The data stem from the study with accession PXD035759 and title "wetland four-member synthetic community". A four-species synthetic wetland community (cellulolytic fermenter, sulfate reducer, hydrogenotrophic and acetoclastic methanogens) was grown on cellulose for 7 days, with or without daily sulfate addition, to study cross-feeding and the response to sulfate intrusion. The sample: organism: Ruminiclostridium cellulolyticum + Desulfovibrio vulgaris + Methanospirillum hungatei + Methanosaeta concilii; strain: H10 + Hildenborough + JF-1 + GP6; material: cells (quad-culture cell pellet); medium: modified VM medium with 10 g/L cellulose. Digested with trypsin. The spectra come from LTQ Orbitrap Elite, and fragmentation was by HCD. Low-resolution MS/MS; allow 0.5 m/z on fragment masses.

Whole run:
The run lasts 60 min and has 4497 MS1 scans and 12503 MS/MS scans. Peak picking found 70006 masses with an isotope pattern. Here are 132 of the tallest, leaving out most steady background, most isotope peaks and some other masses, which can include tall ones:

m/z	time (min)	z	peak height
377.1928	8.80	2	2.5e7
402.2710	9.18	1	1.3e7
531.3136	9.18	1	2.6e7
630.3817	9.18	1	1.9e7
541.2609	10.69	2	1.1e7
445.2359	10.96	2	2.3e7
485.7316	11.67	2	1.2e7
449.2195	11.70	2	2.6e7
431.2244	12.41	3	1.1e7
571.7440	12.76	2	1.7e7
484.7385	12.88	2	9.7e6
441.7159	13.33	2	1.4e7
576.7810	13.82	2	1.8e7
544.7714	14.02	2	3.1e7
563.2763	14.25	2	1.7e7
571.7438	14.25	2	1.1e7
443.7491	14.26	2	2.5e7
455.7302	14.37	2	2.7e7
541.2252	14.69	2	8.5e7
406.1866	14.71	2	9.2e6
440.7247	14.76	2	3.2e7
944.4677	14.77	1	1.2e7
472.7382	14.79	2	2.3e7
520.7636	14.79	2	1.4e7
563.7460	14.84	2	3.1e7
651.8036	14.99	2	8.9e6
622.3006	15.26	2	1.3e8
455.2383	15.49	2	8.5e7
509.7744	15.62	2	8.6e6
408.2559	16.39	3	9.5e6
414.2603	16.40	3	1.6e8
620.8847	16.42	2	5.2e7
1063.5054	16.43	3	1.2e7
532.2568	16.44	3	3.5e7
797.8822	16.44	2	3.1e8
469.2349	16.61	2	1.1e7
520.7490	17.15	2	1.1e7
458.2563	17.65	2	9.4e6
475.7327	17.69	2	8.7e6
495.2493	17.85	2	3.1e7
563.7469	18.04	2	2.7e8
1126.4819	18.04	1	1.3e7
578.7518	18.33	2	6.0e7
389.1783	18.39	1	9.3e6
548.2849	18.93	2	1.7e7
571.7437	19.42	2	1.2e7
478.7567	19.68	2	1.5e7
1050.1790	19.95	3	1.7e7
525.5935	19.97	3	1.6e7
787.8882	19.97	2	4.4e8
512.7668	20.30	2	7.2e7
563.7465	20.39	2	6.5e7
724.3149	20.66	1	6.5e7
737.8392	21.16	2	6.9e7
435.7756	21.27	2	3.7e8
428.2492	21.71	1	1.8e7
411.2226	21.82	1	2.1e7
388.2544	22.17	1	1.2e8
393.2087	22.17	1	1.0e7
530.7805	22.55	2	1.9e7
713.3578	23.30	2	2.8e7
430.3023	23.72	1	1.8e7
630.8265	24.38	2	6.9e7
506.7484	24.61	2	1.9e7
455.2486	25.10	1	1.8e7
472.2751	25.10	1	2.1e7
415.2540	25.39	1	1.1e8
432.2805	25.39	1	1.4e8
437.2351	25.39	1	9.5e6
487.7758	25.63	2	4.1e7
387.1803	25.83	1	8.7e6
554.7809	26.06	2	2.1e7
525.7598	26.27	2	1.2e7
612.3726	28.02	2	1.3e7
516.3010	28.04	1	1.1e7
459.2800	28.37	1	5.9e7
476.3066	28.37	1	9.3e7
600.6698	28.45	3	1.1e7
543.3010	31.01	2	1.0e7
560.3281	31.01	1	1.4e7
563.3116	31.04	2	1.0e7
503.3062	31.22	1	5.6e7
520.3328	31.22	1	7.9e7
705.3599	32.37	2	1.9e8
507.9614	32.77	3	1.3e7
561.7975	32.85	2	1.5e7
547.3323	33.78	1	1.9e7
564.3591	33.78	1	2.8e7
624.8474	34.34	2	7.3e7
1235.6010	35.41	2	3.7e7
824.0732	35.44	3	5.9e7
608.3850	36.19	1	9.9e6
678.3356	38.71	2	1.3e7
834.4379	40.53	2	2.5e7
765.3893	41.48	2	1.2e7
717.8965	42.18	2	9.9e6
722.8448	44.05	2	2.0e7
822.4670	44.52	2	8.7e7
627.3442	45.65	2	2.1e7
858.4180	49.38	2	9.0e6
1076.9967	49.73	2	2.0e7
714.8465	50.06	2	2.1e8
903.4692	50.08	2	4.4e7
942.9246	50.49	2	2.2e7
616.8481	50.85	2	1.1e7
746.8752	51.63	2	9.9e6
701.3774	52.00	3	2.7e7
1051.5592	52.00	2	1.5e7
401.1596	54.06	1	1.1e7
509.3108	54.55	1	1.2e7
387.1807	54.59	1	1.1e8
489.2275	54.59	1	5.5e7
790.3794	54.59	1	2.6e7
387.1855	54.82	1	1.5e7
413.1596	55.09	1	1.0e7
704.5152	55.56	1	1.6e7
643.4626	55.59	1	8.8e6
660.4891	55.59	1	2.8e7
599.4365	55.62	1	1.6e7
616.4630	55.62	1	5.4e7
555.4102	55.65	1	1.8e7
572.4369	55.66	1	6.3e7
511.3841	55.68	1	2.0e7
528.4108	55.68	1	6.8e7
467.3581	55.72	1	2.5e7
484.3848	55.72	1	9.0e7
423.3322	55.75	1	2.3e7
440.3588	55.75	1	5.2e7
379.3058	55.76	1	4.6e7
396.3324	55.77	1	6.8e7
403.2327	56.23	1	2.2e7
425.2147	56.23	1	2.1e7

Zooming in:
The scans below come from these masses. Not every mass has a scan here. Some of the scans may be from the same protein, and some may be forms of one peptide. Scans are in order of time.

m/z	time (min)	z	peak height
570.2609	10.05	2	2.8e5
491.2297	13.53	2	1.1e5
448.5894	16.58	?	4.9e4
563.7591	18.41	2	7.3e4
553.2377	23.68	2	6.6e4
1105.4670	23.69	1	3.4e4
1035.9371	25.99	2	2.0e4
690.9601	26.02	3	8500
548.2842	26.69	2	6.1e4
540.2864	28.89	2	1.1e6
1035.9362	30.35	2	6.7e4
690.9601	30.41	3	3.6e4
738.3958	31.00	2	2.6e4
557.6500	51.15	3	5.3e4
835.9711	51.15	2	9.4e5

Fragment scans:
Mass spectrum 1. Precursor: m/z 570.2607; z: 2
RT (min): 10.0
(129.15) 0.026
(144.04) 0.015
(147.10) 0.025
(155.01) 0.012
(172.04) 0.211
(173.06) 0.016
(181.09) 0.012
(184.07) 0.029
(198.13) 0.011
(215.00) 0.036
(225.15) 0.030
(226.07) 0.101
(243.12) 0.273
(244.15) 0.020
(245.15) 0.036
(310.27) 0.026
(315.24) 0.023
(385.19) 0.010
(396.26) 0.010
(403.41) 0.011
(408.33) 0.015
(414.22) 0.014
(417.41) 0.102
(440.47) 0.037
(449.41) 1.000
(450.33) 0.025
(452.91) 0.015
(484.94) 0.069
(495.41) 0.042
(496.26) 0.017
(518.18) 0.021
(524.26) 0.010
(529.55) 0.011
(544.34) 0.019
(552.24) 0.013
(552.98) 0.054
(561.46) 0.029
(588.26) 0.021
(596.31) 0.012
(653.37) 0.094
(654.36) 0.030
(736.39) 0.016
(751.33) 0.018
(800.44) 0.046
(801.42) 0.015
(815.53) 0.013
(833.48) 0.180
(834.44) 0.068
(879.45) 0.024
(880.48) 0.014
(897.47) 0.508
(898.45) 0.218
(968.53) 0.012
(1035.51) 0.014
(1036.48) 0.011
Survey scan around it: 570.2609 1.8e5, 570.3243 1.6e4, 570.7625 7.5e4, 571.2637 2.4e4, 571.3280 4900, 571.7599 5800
Ions assigned:
mz,ion
147.10,y1
310.27,y2
495.41,y4
653.37,y6
800.44,y7
897.47,y8
449.41,y8(2+)
484.94,y9(2+)
172.04,b2
243.12,b3
129.15,y1-18
879.45,y8-18
225.15,b3-18
226.07,b3-17
561.46,precursor-18(2+)
496.26,y4 13C
654.36,y6 13C
801.42,y7 13C
898.45,y8 13C
Call: NGAPM(+15.99)GTGQYK
Match confidence: 0.99
Protein: Extracellular solute-binding protein family 5 (Ccel_1768, B8I2X6)

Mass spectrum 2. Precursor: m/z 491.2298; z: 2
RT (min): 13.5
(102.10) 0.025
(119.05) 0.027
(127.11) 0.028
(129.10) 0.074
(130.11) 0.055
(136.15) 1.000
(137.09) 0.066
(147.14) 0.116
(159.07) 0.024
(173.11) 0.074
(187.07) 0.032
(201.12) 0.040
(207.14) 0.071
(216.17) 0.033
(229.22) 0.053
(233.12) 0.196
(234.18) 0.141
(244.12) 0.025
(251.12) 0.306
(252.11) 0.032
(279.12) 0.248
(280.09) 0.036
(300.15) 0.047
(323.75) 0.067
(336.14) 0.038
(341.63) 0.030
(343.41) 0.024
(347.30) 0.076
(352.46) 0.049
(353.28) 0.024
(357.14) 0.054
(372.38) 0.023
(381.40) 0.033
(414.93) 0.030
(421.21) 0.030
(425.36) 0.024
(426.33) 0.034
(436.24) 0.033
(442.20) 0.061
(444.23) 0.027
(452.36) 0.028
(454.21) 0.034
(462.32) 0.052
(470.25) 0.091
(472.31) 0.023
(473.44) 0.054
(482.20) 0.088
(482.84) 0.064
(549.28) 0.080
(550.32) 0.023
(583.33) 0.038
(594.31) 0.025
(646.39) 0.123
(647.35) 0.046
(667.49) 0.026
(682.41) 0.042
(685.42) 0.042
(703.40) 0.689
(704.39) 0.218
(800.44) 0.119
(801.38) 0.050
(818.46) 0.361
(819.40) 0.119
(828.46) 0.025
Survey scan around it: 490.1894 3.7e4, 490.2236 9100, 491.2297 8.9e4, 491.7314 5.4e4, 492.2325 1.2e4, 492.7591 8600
Ions assigned:
mz,ion
147.14,y1
234.18,y2
347.30,y3
462.32,y4
549.28,y5
646.39,y6
703.40,y7
818.46,y8
279.12,b2
336.14,b3
129.10,y1-18
216.17,y2-18
444.23,y4-18
685.42,y7-18
800.44,y8-18
251.12,a2
482.20,precursor-18(2+)
550.32,y5 13C
647.35,y6 13C
704.39,y7 13C
819.40,y8 13C
Call: YDGPSDISK
Match confidence: 0.99
Protein: Extracellular solute-binding protein family 5 (Ccel_1768, B8I2X6)

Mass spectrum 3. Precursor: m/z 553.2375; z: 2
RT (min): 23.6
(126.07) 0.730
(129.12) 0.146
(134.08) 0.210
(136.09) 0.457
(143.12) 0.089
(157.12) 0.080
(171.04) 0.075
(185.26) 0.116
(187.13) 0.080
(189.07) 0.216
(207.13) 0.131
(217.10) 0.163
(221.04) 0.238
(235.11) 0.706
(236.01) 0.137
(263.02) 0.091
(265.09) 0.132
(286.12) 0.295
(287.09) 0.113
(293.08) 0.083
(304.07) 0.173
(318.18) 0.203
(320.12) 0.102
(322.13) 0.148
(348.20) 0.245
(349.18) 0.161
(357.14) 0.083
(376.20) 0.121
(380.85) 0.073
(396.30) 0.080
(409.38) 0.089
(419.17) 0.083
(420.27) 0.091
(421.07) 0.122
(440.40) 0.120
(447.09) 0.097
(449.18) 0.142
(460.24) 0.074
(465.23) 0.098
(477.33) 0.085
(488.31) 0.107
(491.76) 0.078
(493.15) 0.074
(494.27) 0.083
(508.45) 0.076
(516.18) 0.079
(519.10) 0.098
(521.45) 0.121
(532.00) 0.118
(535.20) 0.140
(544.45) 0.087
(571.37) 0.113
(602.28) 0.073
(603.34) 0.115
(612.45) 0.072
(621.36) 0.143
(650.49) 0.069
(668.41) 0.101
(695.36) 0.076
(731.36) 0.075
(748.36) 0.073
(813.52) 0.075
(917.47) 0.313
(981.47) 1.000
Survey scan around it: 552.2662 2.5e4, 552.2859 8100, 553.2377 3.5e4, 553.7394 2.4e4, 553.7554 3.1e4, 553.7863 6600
Ions assigned:
mz,ion
134.08,y1
235.11,y2
322.13,y3
494.27,y5
221.04,b2
320.12,b3
449.18,b4
612.45,b5
217.10,y2-18
695.36,b6-18
544.45,precursor-18(2+)
Call: YGVEYTASTD
Match confidence: 0.99
Protein: Extracellular solute-binding protein family 5 (Ccel_1768, B8I2X6)

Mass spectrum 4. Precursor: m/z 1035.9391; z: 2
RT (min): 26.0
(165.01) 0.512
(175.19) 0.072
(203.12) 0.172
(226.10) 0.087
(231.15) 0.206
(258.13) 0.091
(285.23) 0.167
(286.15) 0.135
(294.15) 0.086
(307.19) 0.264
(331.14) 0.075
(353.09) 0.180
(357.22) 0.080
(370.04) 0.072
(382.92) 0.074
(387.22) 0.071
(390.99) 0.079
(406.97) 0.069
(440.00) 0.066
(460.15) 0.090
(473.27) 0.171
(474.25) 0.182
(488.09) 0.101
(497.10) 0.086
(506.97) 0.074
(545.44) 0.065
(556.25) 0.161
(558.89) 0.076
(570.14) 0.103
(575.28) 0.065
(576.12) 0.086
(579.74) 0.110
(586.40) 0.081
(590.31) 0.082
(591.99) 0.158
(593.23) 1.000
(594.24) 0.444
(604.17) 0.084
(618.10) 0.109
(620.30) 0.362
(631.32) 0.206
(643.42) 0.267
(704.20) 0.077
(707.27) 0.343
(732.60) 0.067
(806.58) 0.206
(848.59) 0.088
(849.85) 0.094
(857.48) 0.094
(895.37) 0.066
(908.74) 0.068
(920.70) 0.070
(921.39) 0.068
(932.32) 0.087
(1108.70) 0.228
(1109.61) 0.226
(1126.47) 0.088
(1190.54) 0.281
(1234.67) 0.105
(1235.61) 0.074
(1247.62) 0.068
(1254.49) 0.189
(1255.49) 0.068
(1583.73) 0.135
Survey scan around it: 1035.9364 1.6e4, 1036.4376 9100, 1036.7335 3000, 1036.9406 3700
Ions assigned:
mz,ion
294.15,y2
620.30,y5
707.27,y6
806.58,y7
921.39,y8
1254.49,y11
1583.73,y14
231.15,b2
704.20,b7
932.32,b9
1247.62,b12-18
203.12,a2
331.14,a4
460.15,a5
1255.49,y11 13C
Call: VMAGETDIDM(+15.99)ADVSPDNM(+15.99)K
Match confidence: 0.99
Protein: Extracellular solute-binding protein family 5 (Ccel_1768, B8I2X6)

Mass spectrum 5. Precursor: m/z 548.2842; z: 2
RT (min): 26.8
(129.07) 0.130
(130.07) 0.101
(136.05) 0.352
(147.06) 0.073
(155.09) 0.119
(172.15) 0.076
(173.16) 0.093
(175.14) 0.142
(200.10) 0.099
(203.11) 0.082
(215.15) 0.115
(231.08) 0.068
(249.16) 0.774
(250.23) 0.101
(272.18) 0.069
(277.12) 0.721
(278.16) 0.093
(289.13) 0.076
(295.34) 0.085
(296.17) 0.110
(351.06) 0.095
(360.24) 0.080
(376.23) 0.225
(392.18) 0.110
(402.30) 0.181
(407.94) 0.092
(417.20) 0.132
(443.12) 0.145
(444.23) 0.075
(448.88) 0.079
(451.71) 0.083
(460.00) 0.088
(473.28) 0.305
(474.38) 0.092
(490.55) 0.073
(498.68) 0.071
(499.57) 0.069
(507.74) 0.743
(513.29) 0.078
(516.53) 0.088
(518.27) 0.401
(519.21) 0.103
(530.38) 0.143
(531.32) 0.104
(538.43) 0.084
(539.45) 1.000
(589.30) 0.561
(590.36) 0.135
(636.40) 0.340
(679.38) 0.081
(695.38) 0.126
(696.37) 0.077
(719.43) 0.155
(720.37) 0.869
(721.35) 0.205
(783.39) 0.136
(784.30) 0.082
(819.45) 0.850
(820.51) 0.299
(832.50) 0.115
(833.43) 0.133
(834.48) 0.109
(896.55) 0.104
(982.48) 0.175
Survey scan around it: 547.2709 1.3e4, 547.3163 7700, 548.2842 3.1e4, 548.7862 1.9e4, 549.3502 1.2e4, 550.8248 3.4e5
Ions assigned:
mz,ion
175.14,y1
289.13,y2
402.30,y3
473.28,y4
636.40,y5
783.39,y6
392.18,y6(2+)
896.55,y7
448.88,y7(2+)
200.10,b2
272.18,y2-17
296.17,b3-17
443.12,b4-17
172.15,a2
539.45,precursor-18(2+)
136.05,Y immonium
474.38,y4 13C
784.30,y6 13C
Call: QALM(+15.99)YALNR
Match confidence: 0.99
Protein: Extracellular solute-binding protein family 5 (Ccel_1768, B8I2X6)

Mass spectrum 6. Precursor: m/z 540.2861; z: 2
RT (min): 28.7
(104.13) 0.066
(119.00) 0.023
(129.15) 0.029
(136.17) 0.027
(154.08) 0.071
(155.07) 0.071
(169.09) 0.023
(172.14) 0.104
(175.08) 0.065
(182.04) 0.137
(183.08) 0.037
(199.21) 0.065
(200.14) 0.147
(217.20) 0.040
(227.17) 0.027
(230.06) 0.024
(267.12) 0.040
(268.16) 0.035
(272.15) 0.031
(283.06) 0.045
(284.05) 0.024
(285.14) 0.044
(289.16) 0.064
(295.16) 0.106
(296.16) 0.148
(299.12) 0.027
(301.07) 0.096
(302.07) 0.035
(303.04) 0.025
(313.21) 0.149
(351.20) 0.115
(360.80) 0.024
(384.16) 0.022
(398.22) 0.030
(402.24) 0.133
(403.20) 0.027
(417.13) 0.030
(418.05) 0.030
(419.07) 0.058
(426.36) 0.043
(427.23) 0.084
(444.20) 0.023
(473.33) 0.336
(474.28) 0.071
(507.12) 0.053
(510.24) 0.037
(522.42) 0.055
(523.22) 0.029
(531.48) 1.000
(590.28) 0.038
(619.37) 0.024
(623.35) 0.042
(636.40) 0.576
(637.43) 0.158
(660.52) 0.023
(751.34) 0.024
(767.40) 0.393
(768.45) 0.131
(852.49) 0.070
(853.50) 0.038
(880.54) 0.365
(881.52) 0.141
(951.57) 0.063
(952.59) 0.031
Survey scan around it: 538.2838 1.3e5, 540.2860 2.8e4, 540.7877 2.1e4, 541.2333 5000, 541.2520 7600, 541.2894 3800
Relative to scan 5, this peptide measures about 16.00 Da lighter. Shared peaks include that scan's b2, y1, y2, y3, y4 and y5. Moved by the same mass: scan 5's y6 to 767.40, y7 to 880.54.
Ions assigned:
mz,ion
175.08,y1
289.16,y2
402.24,y3
473.33,y4
636.40,y5
767.40,y6
880.54,y7
951.57,y8
200.14,b2
313.21,b3
444.20,b4
272.15,y2-17
619.37,y5-17
182.04,b2-18
295.16,b3-18
296.16,b3-17
427.23,b4-17
590.28,b5-17
172.14,a2
285.14,a3
531.48,precursor-18(2+)
104.13,M immonium
136.17,Y immonium
403.20,y3 13C
474.28,y4 13C
637.43,y5 13C
768.45,y6 13C
881.52,y7 13C
952.59,y8 13C
Call: QALMYALNR
Match confidence: 0.99
Protein: Extracellular solute-binding protein family 5 (Ccel_1768, B8I2X6)

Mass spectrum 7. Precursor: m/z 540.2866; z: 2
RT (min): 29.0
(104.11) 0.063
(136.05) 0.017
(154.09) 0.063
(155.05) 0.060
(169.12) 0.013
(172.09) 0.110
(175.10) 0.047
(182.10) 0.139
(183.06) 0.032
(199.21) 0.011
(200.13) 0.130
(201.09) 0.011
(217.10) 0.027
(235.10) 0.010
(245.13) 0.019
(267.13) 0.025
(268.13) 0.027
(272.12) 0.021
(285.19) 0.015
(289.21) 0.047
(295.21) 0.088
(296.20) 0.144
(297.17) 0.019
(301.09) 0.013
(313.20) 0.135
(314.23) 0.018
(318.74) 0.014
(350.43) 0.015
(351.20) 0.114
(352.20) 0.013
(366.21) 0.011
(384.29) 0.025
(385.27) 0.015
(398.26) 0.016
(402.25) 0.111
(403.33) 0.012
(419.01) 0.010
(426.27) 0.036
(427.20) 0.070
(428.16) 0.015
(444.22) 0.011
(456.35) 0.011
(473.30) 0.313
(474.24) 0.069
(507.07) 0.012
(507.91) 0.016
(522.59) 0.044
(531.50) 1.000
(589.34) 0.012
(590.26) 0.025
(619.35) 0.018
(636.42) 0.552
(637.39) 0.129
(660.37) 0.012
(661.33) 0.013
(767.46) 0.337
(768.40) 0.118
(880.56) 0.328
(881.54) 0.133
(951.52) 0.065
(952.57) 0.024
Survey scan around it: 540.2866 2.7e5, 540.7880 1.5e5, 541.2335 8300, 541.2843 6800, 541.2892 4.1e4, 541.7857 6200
Same precursor as scan 6 and at about the same time. The peaks in common include scan 6's y1, y2, y3, y4, y5, y6, y7 and y8.
Ions assigned:
mz,ion
175.10,y1
289.21,y2
402.25,y3
473.30,y4
636.42,y5
767.46,y6
880.56,y7
951.52,y8
200.13,b2
313.20,b3
272.12,y2-17
182.10,b2-18
295.21,b3-18
296.20,b3-17
426.27,b4-18
427.20,b4-17
590.26,b5-17
172.09,a2
531.50,precursor-18(2+)
104.11,M immonium
403.33,y3 13C
428.16,b4-17 13C
474.24,y4 13C
637.39,y5 13C
768.40,y6 13C
881.54,y7 13C
952.57,y8 13C
Call: QALMYALNR
Match confidence: 0.99
Protein: Extracellular solute-binding protein family 5 (Ccel_1768, B8I2X6)

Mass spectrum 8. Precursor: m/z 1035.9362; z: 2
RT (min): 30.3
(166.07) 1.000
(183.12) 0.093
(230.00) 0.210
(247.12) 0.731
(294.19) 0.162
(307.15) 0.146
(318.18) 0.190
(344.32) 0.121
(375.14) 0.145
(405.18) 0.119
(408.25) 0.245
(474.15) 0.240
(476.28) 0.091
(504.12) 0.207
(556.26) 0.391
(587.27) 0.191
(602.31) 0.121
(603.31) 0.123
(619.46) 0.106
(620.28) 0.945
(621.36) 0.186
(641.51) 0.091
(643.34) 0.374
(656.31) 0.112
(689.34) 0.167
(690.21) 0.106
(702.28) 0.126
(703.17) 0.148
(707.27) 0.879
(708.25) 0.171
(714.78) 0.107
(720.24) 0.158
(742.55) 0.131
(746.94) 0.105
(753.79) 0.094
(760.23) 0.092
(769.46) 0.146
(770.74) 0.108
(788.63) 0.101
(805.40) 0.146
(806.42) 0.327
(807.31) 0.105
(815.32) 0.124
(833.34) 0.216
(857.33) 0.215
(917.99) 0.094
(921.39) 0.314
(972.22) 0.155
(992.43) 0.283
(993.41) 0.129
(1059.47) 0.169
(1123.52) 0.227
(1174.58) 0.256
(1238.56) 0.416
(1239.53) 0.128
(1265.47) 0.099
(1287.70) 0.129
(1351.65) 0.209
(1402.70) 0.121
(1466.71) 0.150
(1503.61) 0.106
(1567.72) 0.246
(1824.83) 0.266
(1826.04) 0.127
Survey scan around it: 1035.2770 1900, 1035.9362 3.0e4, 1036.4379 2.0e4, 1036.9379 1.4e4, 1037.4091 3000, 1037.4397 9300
The same precursor as scan 4, but 4 min later. A modification may sit on another residue here, which would move the fragments between the two sites. Shared peaks include that scan's y2, y5, y6, y7 and y8.
Ions assigned:
mz,ion
294.19,y2
408.25,y3
620.28,y5
707.27,y6
806.42,y7
921.39,y8
992.43,y9
1123.52,y10
1238.56,y11
1351.65,y12
1466.71,y13
1567.72,y14
1824.83,y17
247.12,b2
318.18,b3
375.14,b4
504.12,b5
720.24,b7
833.34,b8
1265.47,b12
602.31,y5-18
603.31,y5-17
689.34,y6-18
587.27,b6-18
702.28,b7-18
815.32,b8-18
476.28,a5
805.40,a8
621.36,y5 13C
708.25,y6 13C
807.31,y7 13C
993.41,y9 13C
1239.53,y11 13C
Call: VM(+15.99)AGETDIDMADVSPDNM(+15.99)K
Match confidence: 0.99
Protein: Extracellular solute-binding protein family 5 (Ccel_1768, B8I2X6)

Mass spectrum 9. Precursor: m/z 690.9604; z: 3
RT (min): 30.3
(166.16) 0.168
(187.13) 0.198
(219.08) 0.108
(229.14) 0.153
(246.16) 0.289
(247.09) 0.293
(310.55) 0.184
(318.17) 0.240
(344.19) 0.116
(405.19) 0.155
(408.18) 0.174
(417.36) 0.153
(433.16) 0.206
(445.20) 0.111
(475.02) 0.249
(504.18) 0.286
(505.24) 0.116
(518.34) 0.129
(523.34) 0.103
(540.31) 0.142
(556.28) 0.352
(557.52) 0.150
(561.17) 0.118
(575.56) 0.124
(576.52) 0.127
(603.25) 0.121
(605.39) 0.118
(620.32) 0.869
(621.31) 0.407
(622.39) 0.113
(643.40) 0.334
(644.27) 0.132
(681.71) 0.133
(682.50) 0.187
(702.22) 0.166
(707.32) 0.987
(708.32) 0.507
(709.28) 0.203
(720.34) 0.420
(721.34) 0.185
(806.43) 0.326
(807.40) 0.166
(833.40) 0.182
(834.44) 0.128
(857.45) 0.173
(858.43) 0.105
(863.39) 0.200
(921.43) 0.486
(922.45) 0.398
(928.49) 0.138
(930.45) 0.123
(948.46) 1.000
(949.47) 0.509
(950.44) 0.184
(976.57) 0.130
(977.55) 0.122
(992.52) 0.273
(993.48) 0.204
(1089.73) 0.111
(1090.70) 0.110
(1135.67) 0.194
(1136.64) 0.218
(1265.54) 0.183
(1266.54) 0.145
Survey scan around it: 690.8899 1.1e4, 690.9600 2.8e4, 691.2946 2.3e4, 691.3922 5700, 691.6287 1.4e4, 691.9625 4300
Same neutral mass as scan 8, at another charge and at about the same time. The peaks in common include scan 8's b8, b12, y3, y5, y6, y7, y8 and y9.
Ions assigned:
mz,ion
408.18,y3
523.34,y4
620.32,y5
707.32,y6
806.43,y7
921.43,y8
992.52,y9
247.09,b2
318.17,b3
504.18,b5
605.39,b6
720.34,b7
833.40,b8
948.46,b9
475.02,b9(2+)
540.31,b10(2+)
1265.54,b12
603.25,y5-17
229.14,b2-18
702.22,b7-18
930.45,b9-18
219.08,a2
621.31,y5 13C
708.32,y6 13C
721.34,b7 13C
807.40,y7 13C
949.47,b9 13C
993.48,y9 13C
1266.54,b12 13C
Call: VM(+15.99)AGETDIDMADVSPDNM(+15.99)K
Match confidence: 0.99
Protein: Extracellular solute-binding protein family 5 (Ccel_1768, B8I2X6)

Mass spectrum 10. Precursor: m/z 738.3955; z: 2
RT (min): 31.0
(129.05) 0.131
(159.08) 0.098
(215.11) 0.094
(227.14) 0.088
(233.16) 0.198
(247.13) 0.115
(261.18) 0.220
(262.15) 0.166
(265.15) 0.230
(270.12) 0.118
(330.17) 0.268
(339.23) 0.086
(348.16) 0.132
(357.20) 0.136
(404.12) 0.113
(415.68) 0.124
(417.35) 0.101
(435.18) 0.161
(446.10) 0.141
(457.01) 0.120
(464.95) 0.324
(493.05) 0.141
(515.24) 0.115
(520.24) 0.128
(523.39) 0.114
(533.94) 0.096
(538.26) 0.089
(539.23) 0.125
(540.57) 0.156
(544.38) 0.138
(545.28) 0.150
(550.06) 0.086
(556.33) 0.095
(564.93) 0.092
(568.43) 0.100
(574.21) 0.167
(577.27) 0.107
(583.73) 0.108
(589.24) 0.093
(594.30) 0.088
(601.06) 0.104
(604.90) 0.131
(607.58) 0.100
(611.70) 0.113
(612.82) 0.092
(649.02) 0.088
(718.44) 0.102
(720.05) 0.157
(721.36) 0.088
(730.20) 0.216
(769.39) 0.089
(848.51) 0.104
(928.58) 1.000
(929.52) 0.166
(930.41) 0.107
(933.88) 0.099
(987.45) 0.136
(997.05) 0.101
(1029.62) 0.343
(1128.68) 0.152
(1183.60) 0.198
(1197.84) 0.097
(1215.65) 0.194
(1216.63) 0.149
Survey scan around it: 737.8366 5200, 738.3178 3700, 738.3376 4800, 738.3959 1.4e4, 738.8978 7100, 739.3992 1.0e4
Ions assigned:
mz,ion
545.28,y4
928.58,y8
464.95,y8(2+)
1029.62,y9
515.24,y9(2+)
1128.68,y10
564.93,y10(2+)
1215.65,y11
261.18,b2
348.16,b3
330.17,b3-18
233.16,a2
520.24,a5
929.52,y8 13C
1216.63,y11 13C
Call: IFSVTPTGQELQR
Match confidence: 0.99
Protein: Extracellular solute-binding protein family 5 (Ccel_1768, B8I2X6)

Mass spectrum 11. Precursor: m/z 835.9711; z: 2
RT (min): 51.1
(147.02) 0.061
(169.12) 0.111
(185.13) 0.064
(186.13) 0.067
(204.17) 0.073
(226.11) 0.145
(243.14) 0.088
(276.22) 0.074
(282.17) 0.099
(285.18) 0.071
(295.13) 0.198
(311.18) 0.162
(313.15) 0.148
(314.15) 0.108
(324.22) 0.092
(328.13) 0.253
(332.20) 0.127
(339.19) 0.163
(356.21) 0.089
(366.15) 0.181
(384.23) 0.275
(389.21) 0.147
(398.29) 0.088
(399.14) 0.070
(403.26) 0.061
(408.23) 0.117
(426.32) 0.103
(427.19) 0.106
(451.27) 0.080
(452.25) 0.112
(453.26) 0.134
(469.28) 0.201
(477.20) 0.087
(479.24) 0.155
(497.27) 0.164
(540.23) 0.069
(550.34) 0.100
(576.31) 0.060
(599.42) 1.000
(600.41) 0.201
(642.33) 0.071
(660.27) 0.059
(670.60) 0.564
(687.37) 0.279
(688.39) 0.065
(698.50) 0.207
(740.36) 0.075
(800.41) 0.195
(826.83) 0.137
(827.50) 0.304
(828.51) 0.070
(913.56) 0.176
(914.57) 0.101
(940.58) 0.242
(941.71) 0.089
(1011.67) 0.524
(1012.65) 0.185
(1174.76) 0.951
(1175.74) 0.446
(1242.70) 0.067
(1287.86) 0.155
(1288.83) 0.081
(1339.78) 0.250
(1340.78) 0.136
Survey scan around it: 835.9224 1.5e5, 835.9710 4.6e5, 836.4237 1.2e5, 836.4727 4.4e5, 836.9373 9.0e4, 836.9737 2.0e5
Ions assigned:
mz,ion
147.02,y1
276.22,y2
389.21,y3
599.42,y5
698.50,y6
940.58,y8
1011.67,y9
1174.76,y10
1287.86,y11
800.41,y15(2+)
313.15,b4
384.23,b5
497.27,b6
660.27,b7
295.13,b4-18
366.15,b5-18
479.24,b6-18
642.33,b7-18
285.18,a4
356.21,a5
469.28,a6
826.83,precursor-18(2+)
600.41,y5 13C
941.71,y8 13C
1012.65,y9 13C
1175.74,y10 13C
1288.83,y11 13C
Call: ASGPAIYALQ(+0.98)VPLLEK
Match confidence: 0.98
Protein: Extracellular solute-binding protein family 5 (Ccel_1768, B8I2X6)

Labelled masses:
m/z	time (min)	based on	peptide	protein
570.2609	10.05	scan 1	NGAPM(+15.99)GTGQYK	Extracellular solute-binding protein family 5 (B8I2X6)
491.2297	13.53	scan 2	YDGPSDISK	Extracellular solute-binding protein family 5 (B8I2X6)
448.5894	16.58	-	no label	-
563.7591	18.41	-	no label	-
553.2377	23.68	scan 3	YGVEYTASTD	Extracellular solute-binding protein family 5 (B8I2X6)
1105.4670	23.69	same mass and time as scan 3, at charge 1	YGVEYTASTD	Extracellular solute-binding protein family 5 (B8I2X6)
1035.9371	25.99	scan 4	VMAGETDIDM(+15.99)ADVSPDNM(+15.99)K	Extracellular solute-binding protein family 5 (B8I2X6)
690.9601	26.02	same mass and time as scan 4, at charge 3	VMAGETDIDM(+15.99)ADVSPDNM(+15.99)K	Extracellular solute-binding protein family 5 (B8I2X6)
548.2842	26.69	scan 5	QALM(+15.99)YALNR	Extracellular solute-binding protein family 5 (B8I2X6)
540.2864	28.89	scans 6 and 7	QALMYALNR	Extracellular solute-binding protein family 5 (B8I2X6)
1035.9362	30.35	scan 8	VM(+15.99)AGETDIDMADVSPDNM(+15.99)K	Extracellular solute-binding protein family 5 (B8I2X6)
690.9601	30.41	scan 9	VM(+15.99)AGETDIDMADVSPDNM(+15.99)K	Extracellular solute-binding protein family 5 (B8I2X6)
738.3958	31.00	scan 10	IFSVTPTGQELQR	Extracellular solute-binding protein family 5 (B8I2X6)
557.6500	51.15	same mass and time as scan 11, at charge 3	ASGPAIYALQ(+0.98)VPLLEK	Extracellular solute-binding protein family 5 (B8I2X6)
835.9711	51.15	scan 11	ASGPAIYALQ(+0.98)VPLLEK	Extracellular solute-binding protein family 5 (B8I2X6)

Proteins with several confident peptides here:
- Scans 1, 2, 3, 4, 5, 6, 7, 8, 9, 10 and 11: 7 peptides of Extracellular solute-binding protein family 5 (Ccel_1768, B8I2X6). These scans cover residues 50-59, 164-172, 207-222, 241-251, 280-311 and 348-356 of its 579 residues.